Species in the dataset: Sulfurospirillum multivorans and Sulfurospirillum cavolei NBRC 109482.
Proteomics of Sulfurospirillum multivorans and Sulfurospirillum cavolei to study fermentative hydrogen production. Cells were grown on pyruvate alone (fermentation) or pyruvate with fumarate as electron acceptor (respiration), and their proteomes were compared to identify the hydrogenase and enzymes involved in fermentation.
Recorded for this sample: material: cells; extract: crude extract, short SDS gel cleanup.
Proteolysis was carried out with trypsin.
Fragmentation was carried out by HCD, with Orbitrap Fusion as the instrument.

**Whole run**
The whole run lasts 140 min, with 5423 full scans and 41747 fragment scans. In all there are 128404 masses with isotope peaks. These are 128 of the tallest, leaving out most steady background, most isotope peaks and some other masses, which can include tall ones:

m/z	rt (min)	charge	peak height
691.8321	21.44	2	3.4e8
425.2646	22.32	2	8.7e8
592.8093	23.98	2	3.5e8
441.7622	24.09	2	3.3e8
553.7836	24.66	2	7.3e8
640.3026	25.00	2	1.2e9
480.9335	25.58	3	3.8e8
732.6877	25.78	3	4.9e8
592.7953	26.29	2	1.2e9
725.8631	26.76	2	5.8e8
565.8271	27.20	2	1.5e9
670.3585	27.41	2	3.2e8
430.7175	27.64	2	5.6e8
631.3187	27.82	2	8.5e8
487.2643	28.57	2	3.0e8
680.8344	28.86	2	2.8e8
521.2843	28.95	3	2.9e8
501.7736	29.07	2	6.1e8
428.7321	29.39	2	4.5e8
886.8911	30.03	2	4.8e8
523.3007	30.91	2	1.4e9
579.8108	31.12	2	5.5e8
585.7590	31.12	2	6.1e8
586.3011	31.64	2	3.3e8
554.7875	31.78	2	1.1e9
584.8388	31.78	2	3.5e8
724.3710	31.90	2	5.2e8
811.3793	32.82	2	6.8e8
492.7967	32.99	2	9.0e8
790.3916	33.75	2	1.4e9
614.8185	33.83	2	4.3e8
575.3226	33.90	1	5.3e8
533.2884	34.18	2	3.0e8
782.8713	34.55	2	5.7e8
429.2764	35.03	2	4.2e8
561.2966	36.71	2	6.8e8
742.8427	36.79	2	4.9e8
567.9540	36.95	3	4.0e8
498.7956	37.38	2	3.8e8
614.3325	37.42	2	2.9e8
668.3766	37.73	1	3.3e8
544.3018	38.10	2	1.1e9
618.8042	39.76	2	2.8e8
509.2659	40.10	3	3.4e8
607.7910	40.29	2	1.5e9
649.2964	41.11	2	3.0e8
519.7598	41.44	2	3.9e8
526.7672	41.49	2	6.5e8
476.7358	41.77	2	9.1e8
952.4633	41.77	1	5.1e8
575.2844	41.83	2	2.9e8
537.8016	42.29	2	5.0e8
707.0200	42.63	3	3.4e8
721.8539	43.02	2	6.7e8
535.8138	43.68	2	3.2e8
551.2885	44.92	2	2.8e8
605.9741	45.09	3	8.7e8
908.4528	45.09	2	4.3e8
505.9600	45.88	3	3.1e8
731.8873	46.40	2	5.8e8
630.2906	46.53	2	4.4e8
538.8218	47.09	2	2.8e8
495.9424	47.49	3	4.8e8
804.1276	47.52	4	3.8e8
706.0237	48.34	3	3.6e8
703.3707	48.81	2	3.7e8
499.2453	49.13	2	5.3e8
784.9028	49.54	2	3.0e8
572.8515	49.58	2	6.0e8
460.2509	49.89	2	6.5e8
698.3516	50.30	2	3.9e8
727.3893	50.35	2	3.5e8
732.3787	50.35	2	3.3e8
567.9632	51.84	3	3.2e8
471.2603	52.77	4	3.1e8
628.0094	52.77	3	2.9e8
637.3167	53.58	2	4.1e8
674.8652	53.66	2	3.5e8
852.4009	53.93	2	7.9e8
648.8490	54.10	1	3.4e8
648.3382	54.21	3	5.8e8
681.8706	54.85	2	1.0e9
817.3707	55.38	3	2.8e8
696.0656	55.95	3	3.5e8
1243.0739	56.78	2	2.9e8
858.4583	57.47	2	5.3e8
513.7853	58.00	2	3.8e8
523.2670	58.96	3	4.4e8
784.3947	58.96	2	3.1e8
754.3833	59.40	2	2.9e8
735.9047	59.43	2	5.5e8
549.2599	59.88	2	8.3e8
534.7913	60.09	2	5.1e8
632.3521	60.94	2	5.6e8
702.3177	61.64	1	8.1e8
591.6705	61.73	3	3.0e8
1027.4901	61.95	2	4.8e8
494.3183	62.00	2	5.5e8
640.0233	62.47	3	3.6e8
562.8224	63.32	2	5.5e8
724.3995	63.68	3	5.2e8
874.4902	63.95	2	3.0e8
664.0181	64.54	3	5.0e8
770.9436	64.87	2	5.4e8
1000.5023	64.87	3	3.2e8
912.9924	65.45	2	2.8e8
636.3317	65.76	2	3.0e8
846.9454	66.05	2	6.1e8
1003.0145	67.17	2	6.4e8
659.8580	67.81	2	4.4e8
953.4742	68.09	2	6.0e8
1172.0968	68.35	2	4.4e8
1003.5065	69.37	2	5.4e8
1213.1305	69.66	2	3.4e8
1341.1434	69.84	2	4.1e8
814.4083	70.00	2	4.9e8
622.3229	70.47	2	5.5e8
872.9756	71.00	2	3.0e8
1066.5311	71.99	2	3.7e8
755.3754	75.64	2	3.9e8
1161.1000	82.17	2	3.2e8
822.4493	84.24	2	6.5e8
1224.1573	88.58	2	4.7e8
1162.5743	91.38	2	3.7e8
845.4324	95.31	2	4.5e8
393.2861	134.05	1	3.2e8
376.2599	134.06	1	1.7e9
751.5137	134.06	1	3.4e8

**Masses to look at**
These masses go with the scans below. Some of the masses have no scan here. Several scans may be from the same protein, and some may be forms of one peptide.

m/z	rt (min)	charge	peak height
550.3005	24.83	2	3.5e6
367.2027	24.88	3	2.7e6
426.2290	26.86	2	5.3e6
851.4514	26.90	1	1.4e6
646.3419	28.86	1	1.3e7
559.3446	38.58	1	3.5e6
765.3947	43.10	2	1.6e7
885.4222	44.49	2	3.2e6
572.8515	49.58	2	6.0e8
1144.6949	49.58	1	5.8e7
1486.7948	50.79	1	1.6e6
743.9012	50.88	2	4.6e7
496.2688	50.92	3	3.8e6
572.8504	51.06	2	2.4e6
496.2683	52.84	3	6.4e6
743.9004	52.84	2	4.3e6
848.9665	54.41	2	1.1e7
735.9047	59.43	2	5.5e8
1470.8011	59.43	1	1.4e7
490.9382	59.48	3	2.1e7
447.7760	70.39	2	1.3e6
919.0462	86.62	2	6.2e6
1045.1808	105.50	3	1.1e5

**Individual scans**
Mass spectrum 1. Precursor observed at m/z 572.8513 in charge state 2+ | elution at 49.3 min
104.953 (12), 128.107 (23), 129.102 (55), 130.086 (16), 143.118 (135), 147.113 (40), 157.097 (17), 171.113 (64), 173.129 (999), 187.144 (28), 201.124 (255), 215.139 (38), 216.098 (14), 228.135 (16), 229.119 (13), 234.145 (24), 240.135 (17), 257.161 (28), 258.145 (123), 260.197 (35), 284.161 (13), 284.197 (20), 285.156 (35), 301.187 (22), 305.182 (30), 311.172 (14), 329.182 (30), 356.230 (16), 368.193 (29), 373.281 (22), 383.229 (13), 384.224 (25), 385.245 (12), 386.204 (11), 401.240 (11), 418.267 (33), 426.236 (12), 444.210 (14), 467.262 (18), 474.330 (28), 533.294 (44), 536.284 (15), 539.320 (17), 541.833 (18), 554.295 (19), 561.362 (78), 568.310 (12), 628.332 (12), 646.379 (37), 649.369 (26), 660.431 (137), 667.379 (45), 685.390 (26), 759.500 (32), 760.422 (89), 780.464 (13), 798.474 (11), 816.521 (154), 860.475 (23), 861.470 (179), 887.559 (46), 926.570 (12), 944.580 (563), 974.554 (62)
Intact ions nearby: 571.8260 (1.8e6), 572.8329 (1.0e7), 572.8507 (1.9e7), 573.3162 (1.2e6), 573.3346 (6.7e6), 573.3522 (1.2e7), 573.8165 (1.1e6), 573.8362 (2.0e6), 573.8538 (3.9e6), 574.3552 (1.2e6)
Suggested sequence: TVGAGVVSTIIK 99%
Assignments: 147.11 = y1; 260.20 = y2; 373.28 = y3; 474.33 = y4; 561.36 = y5; 660.43 = y6; 759.50 = y7; 816.52 = y8; 887.56 = y9; 944.58 = y10; 201.12 = b2; 258.15 = b3; 329.18 = b4; 386.20 = b5; 129.10 = y1-18; 130.09 = y1-17; 926.57 = y10-18; 240.14 = b3-18; 311.17 = b4-18; 368.19 = b5-18; 467.26 = b6-18; 173.13 = a2; 301.19 = a4; 157.10 = internal VG; 187.14 = internal TI-28; 215.14 = internal TI; 228.14 = internal VGA; 285.16 = internal VGAG; 401.24 = internal VSTI

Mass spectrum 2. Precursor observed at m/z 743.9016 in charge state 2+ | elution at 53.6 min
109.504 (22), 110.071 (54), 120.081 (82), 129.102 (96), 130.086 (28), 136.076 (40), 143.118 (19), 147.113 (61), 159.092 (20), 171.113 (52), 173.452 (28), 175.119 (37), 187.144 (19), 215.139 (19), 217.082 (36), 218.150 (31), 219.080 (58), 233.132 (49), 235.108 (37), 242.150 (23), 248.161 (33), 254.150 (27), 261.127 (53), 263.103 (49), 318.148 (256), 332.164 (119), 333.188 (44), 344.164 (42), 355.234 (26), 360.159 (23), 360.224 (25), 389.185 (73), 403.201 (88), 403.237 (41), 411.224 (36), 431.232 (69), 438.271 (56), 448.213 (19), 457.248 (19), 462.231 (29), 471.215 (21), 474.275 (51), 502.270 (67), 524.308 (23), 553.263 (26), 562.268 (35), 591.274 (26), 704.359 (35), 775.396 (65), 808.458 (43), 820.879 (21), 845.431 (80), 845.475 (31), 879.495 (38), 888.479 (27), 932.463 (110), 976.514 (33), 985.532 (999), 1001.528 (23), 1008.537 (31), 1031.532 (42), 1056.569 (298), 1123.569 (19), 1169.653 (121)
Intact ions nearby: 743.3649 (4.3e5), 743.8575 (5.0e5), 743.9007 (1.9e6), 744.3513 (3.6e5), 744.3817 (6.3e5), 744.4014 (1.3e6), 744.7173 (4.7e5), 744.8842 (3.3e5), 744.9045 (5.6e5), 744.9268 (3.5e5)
Suggested sequence: VAM[Oxidation]IAPIALEEGTR 99%
Assignments: 175.12 = y1; 333.19 = y3; 462.23 = y4; 591.27 = y5; 704.36 = y6; 775.40 = y7; 888.48 = y8; 985.53 = y9; 1056.57 = y10; 1169.65 = y11; 171.11 = b2; 318.15 = b3; 431.23 = b4; 502.27 = b5; 254.15 = b3-64; 438.27 = b5-64; 143.12 = a2; 403.24 = a4; 474.28 = a5; 219.08 = internal AM[Oxidation]; 233.13 = internal M[Oxidation]I-28; 261.13 = internal M[Oxidation]I; 332.16 = internal AM[Oxidation]I; 403.20 = internal AM[Oxidation]IA; 524.31 = internal PIALE

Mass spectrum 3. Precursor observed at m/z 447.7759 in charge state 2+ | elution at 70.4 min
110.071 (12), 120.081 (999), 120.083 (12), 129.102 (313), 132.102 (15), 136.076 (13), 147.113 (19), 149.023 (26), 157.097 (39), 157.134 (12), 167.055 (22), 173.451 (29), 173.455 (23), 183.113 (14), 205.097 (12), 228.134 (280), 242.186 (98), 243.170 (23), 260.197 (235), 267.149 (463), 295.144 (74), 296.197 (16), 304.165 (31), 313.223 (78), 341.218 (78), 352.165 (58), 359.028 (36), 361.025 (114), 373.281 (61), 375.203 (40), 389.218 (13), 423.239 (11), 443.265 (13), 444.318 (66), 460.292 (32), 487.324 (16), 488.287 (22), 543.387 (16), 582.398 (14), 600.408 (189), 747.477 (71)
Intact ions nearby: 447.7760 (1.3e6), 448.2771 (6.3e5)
Suggested sequence: FFGVALKL 99%
Assignments: 132.10 = y1; 260.20 = y2; 373.28 = y3; 444.32 = y4; 543.39 = y5; 600.41 = y6; 747.48 = y7; 295.14 = b2; 352.17 = b3; 242.19 = y2-18; 243.17 = y2-17; 267.15 = a2; 129.10 = internal GV-28; 157.10 = internal GV; 205.10 = internal FG; 228.13 = internal GVA; 304.17 = internal FGV; 313.22 = internal ALK; 341.22 = internal GVAL; 375.20 = internal FGVA; 120.08 = Imm-F

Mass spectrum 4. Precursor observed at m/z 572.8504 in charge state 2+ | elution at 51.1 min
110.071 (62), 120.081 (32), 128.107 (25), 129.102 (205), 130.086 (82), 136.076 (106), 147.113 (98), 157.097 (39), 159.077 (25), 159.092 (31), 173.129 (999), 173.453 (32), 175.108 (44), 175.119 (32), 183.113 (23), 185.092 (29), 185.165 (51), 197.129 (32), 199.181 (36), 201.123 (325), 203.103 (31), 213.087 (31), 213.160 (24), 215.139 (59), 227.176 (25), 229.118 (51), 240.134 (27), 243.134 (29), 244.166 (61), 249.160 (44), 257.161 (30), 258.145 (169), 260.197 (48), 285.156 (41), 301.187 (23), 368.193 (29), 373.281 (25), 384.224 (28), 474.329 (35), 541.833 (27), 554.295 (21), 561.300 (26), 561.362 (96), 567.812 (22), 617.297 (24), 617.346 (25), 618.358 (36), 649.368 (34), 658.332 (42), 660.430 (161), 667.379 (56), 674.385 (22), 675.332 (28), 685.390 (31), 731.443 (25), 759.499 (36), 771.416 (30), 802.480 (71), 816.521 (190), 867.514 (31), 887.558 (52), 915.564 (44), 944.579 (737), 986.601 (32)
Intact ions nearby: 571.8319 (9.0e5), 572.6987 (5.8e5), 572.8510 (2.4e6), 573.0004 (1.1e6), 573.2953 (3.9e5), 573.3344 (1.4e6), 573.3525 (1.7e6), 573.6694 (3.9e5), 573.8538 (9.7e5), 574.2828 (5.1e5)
Same precursor as scan 1, but 2 min later. Recurring here: scan 1's y3, y4, y5, y6, y7, y8, y9 and y10.
Suggested sequence: TVGAGVVSTIIK 99%
Assignments: 147.11 = y1; 260.20 = y2; 373.28 = y3; 474.33 = y4; 561.36 = y5; 660.43 = y6; 759.50 = y7; 816.52 = y8; 887.56 = y9; 944.58 = y10; 201.12 = b2; 258.15 = b3; 129.10 = y1-18; 130.09 = y1-17; 183.11 = b2-18; 240.13 = b3-18; 368.19 = b5-18; 173.13 = a2; 157.10 = internal VG; 197.13 = internal TI-18; 199.18 = internal II-28; 215.14 = internal TI; 227.18 = internal II; 285.16 = internal VGAG

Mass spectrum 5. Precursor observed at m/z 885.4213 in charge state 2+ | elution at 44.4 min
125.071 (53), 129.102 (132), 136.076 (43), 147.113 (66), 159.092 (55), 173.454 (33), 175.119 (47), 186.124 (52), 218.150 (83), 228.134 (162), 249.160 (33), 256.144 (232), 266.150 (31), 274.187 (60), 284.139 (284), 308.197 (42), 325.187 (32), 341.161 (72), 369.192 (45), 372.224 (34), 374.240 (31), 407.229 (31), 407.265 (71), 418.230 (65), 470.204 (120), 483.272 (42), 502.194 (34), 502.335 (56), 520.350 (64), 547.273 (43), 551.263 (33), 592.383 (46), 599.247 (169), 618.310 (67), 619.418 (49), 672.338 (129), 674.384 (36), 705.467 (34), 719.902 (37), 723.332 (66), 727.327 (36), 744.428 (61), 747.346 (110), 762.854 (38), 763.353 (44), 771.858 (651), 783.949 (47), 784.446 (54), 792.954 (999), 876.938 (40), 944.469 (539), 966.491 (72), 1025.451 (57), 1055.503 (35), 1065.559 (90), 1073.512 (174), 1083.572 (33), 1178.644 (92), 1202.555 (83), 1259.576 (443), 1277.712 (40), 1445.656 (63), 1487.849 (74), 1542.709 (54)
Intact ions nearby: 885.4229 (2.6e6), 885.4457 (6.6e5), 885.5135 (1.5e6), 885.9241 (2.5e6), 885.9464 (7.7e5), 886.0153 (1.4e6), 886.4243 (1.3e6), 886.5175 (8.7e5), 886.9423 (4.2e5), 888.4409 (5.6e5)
Suggested sequence: LNPWGEEPTQAEAEAK 99%
Assignments: 147.11 = y1; 218.15 = y2; 418.23 = y4; 547.27 = y5; 618.31 = y6; 944.47 = y9; 1073.51 = y10; 1202.56 = y11; 1259.58 = y12; 1445.66 = y13; 723.33 = y13(2+); 1542.71 = y14; 771.86 = y14(2+); 228.13 = b2; 325.19 = b3; 129.10 = y1-18; 1055.50 = y10-18; 762.85 = y14-18(2+); 551.26 = b5-17; 256.14 = internal PW-28; 284.14 = internal PW; 341.16 = internal PWG; 470.20 = internal PWGE; 502.19 = internal WGEE; 599.25 = internal PWGEE; 159.09 = Imm-W; 763.35 = y14-18(2+) isotope
Probable co-eluting peptide: GKPPLVIVYEGDKNLK, charge 2, m/z 885.51; its peaks: 186.12 = b2; 374.24 = y3; 502.34 = y4; 592.38 = b6; 674.38 = y6; 705.47 = b7; 966.49 = y8; 1065.56 = y9; 1178.64 = y10; 1277.71 = y11; 1487.85 = y13

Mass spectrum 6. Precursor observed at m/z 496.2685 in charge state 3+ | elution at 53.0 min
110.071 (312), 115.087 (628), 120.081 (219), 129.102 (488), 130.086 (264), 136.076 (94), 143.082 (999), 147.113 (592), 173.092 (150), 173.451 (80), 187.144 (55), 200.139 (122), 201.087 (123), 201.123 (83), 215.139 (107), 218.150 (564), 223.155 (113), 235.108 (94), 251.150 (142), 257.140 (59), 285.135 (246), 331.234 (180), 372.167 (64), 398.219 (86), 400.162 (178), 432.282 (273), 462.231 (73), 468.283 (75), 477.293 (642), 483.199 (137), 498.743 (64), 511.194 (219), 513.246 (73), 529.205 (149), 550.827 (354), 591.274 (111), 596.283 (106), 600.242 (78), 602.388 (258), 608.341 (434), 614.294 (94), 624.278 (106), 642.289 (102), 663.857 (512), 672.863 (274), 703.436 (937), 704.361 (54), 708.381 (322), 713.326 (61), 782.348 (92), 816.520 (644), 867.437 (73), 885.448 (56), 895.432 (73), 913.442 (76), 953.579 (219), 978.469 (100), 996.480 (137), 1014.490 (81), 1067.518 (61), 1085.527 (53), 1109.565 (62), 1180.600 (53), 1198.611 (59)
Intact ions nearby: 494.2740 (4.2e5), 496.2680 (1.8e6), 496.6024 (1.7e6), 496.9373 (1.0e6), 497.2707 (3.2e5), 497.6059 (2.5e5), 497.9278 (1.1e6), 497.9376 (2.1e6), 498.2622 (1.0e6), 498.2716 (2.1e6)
Same neutral mass as scan 2, at another charge. Shared peaks include scan 2's y4, y5 and y6.
Suggested sequence: VAM[Oxidation]IAPIALEEGTR 60%
Assignments: 462.23 = y4; 591.27 = y5; 704.36 = y6

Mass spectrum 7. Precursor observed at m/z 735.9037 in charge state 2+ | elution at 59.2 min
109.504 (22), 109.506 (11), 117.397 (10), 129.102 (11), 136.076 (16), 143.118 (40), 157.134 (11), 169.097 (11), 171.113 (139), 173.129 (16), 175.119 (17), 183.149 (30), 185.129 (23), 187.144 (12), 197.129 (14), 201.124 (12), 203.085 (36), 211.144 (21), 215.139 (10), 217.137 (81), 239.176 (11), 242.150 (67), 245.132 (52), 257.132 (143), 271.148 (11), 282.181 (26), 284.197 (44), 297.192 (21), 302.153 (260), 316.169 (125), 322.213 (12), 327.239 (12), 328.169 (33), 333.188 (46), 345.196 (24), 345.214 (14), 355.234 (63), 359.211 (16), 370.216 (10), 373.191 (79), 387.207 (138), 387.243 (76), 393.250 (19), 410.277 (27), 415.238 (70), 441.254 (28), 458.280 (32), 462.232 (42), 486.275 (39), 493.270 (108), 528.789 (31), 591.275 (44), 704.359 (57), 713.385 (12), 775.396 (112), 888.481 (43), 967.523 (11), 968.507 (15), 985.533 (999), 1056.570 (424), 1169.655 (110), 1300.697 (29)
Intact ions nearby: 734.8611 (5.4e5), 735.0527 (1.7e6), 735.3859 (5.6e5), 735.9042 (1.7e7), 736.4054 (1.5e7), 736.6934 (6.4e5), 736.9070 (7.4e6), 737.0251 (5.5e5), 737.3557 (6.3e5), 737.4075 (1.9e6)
Relative to scan 2, the neutral mass is about 16.00 Da lighter. Shared peaks include that scan's y4, y5, y6, y7, y8, y9, y10 and y11. Shifted by that mass: scan 2's b3 to 302.15, b4 to 415.24, b5 to 486.28.
Suggested sequence: VAMIAPIALEEGTR 99%
Assignments: 175.12 = y1; 333.19 = y3; 462.23 = y4; 591.28 = y5; 704.36 = y6; 775.40 = y7; 888.48 = y8; 985.53 = y9; 493.27 = y9(2+); 1056.57 = y10; 528.79 = y10(2+); 1169.66 = y11; 1300.70 = y12; 171.11 = b2; 302.15 = b3; 415.24 = b4; 486.28 = b5; 967.52 = y9-18; 968.51 = y9-17; 143.12 = a2; 387.24 = a4; 458.28 = a5; 157.13 = internal IA-28; 169.10 = internal AP; 183.15 = internal PI-28; 185.13 = internal IA; 203.09 = internal AM; 211.14 = internal PI; 217.14 = internal MI-28; 245.13 = internal MI; 282.18 = internal IAP; 316.17 = internal AMI; 387.21 = internal AMIA

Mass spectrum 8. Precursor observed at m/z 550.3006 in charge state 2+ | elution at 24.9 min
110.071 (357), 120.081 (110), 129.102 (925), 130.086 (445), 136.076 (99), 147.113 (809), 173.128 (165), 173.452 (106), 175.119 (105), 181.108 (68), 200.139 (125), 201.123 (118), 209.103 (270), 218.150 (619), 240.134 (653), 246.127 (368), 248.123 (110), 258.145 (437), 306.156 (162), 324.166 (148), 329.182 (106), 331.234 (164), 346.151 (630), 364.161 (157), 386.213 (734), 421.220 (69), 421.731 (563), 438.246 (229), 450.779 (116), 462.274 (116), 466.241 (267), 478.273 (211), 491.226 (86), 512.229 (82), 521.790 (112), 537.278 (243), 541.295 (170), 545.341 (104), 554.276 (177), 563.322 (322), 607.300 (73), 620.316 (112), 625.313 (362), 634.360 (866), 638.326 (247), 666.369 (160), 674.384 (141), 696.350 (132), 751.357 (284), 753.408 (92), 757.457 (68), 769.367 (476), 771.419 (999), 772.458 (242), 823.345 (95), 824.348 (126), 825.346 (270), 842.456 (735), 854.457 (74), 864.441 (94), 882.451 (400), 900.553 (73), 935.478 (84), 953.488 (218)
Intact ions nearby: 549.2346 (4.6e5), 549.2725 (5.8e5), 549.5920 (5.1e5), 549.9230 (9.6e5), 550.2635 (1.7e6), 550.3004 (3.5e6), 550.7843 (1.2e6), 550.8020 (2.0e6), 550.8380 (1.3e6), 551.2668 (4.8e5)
Suggested sequence: GSIAHATMLAK 99%
Assignments: 147.11 = y1; 218.15 = y2; 331.23 = y3; 462.27 = y4; 563.32 = y5; 634.36 = y6; 771.42 = y7; 386.21 = y7(2+); 842.46 = y8; 421.73 = y8(2+); 478.27 = y9(2+); 521.79 = y10(2+); 258.15 = b3; 329.18 = b4; 466.24 = b5; 537.28 = b6; 638.33 = b7; 769.37 = b8; 882.45 = b9; 953.49 = b10; 129.10 = y1-18; 130.09 = y1-17; 200.14 = y2-18; 201.12 = y2-17; 753.41 = y7-18; 240.13 = b3-18; 620.32 = b7-18; 751.36 = b8-18; 864.44 = b9-18; 935.48 = b10-18; 438.25 = a5; 854.46 = a9; 541.30 = prec-18(2+); 181.11 = internal AH-28; 209.10 = internal AH; 110.07 = Imm-H

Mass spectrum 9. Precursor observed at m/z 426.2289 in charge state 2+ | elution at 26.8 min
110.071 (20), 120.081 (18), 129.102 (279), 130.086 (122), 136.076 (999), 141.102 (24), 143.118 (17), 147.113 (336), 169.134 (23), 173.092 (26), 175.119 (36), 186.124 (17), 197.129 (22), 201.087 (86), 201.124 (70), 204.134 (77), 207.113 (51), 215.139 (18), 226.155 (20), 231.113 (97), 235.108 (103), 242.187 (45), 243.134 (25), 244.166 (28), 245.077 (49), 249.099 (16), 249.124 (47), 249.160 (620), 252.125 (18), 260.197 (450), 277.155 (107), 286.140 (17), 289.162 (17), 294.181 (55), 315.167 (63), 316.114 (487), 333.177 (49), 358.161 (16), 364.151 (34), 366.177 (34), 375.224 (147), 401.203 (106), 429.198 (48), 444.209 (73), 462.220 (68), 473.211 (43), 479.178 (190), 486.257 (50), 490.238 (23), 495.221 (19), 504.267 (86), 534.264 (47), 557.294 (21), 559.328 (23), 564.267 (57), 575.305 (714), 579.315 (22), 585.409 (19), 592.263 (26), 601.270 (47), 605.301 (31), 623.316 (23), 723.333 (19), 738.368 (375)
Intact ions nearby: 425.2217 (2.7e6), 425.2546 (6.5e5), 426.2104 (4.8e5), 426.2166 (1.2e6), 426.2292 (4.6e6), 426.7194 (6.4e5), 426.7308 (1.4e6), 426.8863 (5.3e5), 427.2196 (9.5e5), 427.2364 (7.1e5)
Suggested sequence: LYAEDIK 99%
Assignments: 147.11 = y1; 260.20 = y2; 375.22 = y3; 504.27 = y4; 575.31 = y5; 738.37 = y6; 277.16 = b2; 592.26 = b5; 129.10 = y1-18; 130.09 = y1-17; 242.19 = y2-18; 486.26 = y4-18; 557.29 = y5-18; 249.16 = a2; 564.27 = a5; 173.09 = internal AE-28; 201.09 = internal AE; 207.11 = internal YA-28; 235.11 = internal YA; 245.08 = internal ED; 316.11 = internal AED; 358.16 = internal EDI; 364.15 = internal YAE; 429.20 = internal AEDI; 479.18 = internal YAED; 136.08 = Imm-Y

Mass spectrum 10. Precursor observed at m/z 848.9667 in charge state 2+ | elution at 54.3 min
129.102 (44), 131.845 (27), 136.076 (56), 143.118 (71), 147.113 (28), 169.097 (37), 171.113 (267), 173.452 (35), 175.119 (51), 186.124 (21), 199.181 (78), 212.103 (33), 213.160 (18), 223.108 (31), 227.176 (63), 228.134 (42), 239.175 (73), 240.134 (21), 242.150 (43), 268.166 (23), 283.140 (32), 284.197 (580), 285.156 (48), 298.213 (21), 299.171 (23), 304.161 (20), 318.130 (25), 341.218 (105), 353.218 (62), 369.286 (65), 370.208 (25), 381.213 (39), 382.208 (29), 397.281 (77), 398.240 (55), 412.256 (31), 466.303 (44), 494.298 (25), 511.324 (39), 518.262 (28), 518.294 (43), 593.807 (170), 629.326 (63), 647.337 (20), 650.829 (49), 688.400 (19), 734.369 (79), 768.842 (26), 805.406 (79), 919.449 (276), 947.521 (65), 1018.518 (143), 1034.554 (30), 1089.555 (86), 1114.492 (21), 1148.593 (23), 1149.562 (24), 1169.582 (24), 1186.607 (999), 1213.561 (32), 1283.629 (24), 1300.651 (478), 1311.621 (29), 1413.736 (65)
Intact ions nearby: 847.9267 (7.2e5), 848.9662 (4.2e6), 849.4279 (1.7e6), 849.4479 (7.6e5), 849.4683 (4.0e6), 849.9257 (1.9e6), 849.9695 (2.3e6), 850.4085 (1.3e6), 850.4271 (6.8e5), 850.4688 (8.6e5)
Suggested sequence: AVLINPAVNASETLER 99%
Assignments: 175.12 = y1; 304.16 = y2; 518.29 = y4; 647.34 = y5; 734.37 = y6; 805.41 = y7; 919.45 = y8; 1018.52 = y9; 1089.56 = y10; 1186.61 = y11; 593.81 = y11(2+); 1300.65 = y12; 650.83 = y12(2+); 1413.74 = y13; 171.11 = b2; 284.20 = b3; 397.28 = b4; 511.32 = b5; 629.33 = y5-18; 1169.58 = y11-17; 1283.63 = y12-17; 494.30 = b5-17; 143.12 = a2; 369.29 = a4; 169.10 = internal PA; 199.18 = internal LI-28; 212.10 = internal NP; 213.16 = internal VL; 227.18 = internal LI; 228.13 = internal IN; 268.17 = internal PAV; 283.14 = internal NPA; 285.16 = internal AVN; 318.13 = internal SET; 341.22 = internal LIN; 382.21 = internal NPAV

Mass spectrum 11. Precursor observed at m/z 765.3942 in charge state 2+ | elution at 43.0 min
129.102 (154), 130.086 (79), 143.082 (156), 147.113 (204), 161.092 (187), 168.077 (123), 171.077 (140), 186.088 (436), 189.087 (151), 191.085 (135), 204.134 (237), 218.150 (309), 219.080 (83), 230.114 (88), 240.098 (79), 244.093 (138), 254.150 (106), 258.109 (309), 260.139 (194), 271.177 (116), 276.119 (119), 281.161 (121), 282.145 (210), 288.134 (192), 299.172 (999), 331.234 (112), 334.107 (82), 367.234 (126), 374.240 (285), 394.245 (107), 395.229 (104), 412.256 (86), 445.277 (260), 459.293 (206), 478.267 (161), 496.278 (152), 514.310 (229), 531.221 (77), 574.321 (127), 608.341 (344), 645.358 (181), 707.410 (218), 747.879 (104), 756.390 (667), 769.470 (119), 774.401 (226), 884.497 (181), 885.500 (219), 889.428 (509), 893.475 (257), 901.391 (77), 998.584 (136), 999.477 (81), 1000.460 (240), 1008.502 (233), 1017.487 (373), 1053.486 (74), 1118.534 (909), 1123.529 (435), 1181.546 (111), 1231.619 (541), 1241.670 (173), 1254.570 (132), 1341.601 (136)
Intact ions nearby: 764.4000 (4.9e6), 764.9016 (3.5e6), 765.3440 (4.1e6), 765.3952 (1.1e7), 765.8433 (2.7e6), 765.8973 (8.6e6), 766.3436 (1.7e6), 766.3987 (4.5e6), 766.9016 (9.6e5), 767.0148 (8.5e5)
Suggested sequence: QGILTQDEADQIAK 99%
Assignments: 147.11 = y1; 218.15 = y2; 331.23 = y3; 459.29 = y4; 574.32 = y5; 645.36 = y6; 774.40 = y7; 889.43 = y8; 1017.49 = y9; 1118.53 = y10; 1231.62 = y11; 186.09 = b2; 299.17 = b3; 412.26 = b4; 756.39 = b7; 129.10 = y1-18; 130.09 = y1-17; 999.48 = y9-18; 1000.46 = y9-17; 168.08 = b2-18; 281.16 = b3-18; 282.15 = b3-17; 394.25 = b4-18; 395.23 = b4-17; 496.28 = b5-17; 1053.49 = b10-18; 1181.55 = b11-18; 271.18 = a3; 230.11 = internal TQ; 244.09 = internal QD
Probable co-eluting peptide: TWNEIDAALPNRK, charge 2, m/z 764.40; its peaks: 288.13 = b2; 514.31 = y4; 531.22 = b4; 769.47 = y7; 884.50 = y8

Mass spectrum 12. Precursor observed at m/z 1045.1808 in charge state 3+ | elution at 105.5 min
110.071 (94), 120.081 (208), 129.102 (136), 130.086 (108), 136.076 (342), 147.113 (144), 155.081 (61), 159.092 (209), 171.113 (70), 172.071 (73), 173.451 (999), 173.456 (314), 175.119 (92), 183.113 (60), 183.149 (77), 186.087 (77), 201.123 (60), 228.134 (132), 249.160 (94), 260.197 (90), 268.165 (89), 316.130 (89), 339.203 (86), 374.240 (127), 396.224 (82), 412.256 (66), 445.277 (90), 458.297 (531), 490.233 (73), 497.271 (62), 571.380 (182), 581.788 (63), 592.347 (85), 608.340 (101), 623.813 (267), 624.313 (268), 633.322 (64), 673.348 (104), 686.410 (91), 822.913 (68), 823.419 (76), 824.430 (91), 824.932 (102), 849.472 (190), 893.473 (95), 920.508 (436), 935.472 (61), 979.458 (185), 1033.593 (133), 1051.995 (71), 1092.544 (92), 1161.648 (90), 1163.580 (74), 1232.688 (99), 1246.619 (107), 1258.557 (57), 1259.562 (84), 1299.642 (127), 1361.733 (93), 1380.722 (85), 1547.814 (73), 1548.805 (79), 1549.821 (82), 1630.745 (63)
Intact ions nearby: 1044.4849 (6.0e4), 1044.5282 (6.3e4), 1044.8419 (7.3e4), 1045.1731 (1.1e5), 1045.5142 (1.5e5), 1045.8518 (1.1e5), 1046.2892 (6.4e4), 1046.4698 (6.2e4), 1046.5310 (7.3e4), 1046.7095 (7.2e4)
Suggested sequence: none found

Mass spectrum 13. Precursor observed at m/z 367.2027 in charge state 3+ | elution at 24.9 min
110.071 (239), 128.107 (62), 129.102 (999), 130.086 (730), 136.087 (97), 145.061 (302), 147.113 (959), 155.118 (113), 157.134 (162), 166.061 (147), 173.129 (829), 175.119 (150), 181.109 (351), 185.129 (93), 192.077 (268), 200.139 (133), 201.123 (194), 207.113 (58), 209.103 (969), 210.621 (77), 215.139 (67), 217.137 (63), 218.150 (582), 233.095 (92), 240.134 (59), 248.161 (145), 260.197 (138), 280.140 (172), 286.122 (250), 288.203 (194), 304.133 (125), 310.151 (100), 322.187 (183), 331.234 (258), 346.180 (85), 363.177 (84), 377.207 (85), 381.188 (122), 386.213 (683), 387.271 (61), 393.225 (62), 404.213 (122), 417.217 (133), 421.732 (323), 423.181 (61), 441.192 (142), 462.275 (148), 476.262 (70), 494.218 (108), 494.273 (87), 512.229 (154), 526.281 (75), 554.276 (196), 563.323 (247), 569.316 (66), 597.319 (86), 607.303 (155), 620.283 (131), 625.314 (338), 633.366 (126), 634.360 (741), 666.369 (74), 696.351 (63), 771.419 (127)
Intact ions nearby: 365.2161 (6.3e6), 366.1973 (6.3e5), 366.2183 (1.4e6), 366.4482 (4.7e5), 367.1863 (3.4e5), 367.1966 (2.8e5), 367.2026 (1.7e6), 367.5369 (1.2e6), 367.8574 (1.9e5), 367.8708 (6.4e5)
The same neutral mass as scan 8, at another charge and at about the same time. Shared peaks include scan 8's y2, y3, y4, y5, y6, y7, y7(2+) and y8(2+).
Suggested sequence: GSIAHATMLAK 99%
Assignments: 147.11 = y1; 218.15 = y2; 331.23 = y3; 462.28 = y4; 563.32 = y5; 634.36 = y6; 771.42 = y7; 386.21 = y7(2+); 421.73 = y8(2+); 145.06 = b2; 129.10 = y1-18; 130.09 = y1-17; 200.14 = y2-18; 201.12 = y2-17; 377.21 = y7-18(2+); 240.13 = b3-18; 280.14 = internal AHA; 286.12 = internal ATM-18; 304.13 = internal ATM; 310.15 = internal HAT; 322.19 = internal IAH; 346.18 = internal TML; 381.19 = internal AHAT; 393.23 = internal IAHA; 417.22 = internal ATML; 441.19 = internal HATM; 110.07 = Imm-H

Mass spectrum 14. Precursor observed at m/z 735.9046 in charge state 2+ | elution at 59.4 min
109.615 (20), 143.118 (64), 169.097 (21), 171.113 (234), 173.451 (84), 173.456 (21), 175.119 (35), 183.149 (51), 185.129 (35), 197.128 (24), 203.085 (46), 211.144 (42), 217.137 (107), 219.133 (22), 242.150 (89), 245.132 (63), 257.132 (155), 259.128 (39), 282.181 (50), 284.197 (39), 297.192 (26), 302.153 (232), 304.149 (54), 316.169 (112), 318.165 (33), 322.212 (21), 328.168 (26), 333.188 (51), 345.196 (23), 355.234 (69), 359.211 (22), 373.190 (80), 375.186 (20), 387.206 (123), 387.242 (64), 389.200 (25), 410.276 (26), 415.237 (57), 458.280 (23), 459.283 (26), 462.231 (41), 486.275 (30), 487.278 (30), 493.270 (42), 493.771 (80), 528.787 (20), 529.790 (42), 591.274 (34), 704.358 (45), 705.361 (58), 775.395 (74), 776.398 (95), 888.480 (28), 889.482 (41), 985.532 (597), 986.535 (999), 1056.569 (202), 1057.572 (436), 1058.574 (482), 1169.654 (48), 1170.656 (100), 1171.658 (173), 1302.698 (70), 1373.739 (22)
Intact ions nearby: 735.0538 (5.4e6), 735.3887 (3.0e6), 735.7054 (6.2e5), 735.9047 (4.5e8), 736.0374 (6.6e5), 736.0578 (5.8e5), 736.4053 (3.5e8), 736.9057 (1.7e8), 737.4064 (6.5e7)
The same precursor as scan 7 and at about the same time. Shared peaks include that scan's y6, y7, y8, y9, y9(2+), y10, y10(2+) and y11.
Suggested sequence: VAMIAPIALEEGTR 99%
Assignments: 175.12 = y1; 333.19 = y3; 462.23 = y4; 591.27 = y5; 704.36 = y6; 775.40 = y7; 888.48 = y8; 985.53 = y9; 493.27 = y9(2+); 1056.57 = y10; 528.79 = y10(2+); 1169.65 = y11; 171.11 = b2; 302.15 = b3; 415.24 = b4; 486.28 = b5; 143.12 = a2; 387.24 = a4; 458.28 = a5; 282.18 = internal IAP; 316.17 = internal AMI; 387.21 = internal AMIA

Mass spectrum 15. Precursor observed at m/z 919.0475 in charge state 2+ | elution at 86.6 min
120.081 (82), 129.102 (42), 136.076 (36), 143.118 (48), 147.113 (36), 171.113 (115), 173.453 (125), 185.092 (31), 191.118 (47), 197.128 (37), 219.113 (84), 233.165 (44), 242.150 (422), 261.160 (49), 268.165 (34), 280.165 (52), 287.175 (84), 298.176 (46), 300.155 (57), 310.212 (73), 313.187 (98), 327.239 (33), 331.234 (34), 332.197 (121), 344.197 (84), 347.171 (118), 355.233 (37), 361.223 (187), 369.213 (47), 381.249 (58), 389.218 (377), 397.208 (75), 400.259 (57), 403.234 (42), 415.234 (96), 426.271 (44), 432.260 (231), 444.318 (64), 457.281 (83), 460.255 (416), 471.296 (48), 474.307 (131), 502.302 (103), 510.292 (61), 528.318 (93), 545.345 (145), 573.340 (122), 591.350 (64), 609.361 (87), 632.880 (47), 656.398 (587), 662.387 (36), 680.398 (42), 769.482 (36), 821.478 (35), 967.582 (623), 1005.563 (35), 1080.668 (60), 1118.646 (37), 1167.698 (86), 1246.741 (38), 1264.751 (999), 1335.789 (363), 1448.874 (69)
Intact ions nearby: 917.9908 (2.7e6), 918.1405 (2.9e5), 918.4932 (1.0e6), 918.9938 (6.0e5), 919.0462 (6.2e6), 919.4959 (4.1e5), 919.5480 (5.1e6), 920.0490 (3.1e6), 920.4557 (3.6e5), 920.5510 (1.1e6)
Suggested sequence: GIAFIAPSLPTIPDLAIK 99%
Assignments: 147.11 = y1; 331.23 = y3; 444.32 = y4; 656.40 = y6; 769.48 = y7; 967.58 = y9; 1080.67 = y10; 1167.70 = y11; 1264.75 = y12; 632.88 = y12(2+); 1335.79 = y13; 1448.87 = y14; 171.11 = b2; 242.15 = b3; 389.22 = b4; 502.30 = b5; 573.34 = b6; 129.10 = y1-18; 1246.74 = y12-18; 143.12 = a2; 361.22 = a4; 474.31 = a5; 545.35 = a6; 185.09 = internal PS; 191.12 = internal AF-28; 219.11 = internal AF; 233.17 = internal FI-28; 261.16 = internal FI; 280.17 = internal PSL-18; 298.18 = internal PSL; 300.16 = internal DLA; 332.20 = internal IAF; 369.21 = internal IAPS; 397.21 = internal PDLA; 403.23 = internal AFIA; 510.29 = internal PDLAI; 609.36 = internal PSLPTI; 120.08 = Imm-F

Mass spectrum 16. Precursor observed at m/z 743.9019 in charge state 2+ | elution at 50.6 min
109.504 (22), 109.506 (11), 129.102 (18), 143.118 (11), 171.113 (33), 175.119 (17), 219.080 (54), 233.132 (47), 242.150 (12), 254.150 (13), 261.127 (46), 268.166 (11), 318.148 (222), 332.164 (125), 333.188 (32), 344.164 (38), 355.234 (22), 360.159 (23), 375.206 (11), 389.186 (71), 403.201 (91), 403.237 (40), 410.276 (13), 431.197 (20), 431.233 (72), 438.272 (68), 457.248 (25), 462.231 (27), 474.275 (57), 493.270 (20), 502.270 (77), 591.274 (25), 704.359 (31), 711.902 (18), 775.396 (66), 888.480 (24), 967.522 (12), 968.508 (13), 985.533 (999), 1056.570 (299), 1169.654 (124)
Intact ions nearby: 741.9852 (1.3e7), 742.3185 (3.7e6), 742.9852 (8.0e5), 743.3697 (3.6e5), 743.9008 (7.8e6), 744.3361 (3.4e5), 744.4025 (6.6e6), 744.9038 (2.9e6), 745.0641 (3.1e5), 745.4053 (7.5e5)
Same precursor as scan 2, but 3 min earlier. Shared peaks include scan 2's y4, y5, y6, y7, y8, y9, y10 and y11.
Suggested sequence: VAM[Oxidation]IAPIALEEGTR 99%
Assignments: 175.12 = y1; 333.19 = y3; 462.23 = y4; 591.27 = y5; 704.36 = y6; 775.40 = y7; 888.48 = y8; 985.53 = y9; 493.27 = y9(2+); 1056.57 = y10; 1169.65 = y11; 171.11 = b2; 318.15 = b3; 431.23 = b4; 502.27 = b5; 967.52 = y9-18; 968.51 = y9-17; 254.15 = b3-64; 438.27 = b5-64; 143.12 = a2; 403.24 = a4; 474.28 = a5; 711.90 = prec-64(2+); 219.08 = internal AM[Oxidation]; 233.13 = internal M[Oxidation]I-28; 261.13 = internal M[Oxidation]I; 332.16 = internal AM[Oxidation]I; 403.20 = internal AM[Oxidation]IA

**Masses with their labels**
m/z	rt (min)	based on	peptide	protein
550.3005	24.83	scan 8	GSIAHATMLAK	argH
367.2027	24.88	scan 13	GSIAHATMLAK	argH
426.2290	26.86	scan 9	LYAEDIK	argH
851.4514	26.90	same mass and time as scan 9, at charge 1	LYAEDIK	argH
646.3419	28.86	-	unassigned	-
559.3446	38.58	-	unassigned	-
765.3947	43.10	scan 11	QGILTQDEADQIAK	argH
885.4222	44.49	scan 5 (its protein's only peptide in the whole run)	LNPWGEEPTQAEAEAK	Periplasmic protein (A0AA86AIN2) (rests on one peptide)
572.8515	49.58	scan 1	TVGAGVVSTIIK	tuf
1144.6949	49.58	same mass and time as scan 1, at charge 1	TVGAGVVSTIIK	tuf
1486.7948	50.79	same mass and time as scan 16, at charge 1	VAM[Oxidation]IAPIALEEGTR	tuf
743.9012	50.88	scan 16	VAM[Oxidation]IAPIALEEGTR	tuf
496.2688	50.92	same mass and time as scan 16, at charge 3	VAM[Oxidation]IAPIALEEGTR	tuf
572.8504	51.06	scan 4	TVGAGVVSTIIK	tuf
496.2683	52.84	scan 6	VAM[Oxidation]IAPIALEEGTR (uncertain)	tuf, if the peptide is right
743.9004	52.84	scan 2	VAM[Oxidation]IAPIALEEGTR	tuf
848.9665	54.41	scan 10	AVLINPAVNASETLER	Esterase (A0AA86DWY2)
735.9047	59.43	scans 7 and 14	VAMIAPIALEEGTR	tuf
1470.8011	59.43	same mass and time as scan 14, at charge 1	VAMIAPIALEEGTR	tuf
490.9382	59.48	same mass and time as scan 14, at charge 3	VAMIAPIALEEGTR	tuf
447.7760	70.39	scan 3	FFGVALKL	Esterase (A0AA86DWY2)
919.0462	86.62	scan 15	GIAFIAPSLPTIPDLAIK	Esterase (A0AA86DWY2)
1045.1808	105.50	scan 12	unassigned	-

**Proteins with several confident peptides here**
- Scans 1, 2, 4, 7, 14 and 16: 2 peptides of Elongation factor Tu (tuf, A0AA86DX87). These scans cover residues 366-379 and 388-399 of its 399 residues. Scan 6 may belong here too.
- Scans 3, 10 and 15: 3 peptides of Esterase (SMUL_0076, A0AA86DWY2). These scans cover residues 28-45, 81-96 and 181-188 of its 188 residues.
- Scans 8, 9, 11 and 13: 3 peptides of Argininosuccinate lyase (argH, A0AA86DZ44). These scans cover residues 30-61 of its 461 residues.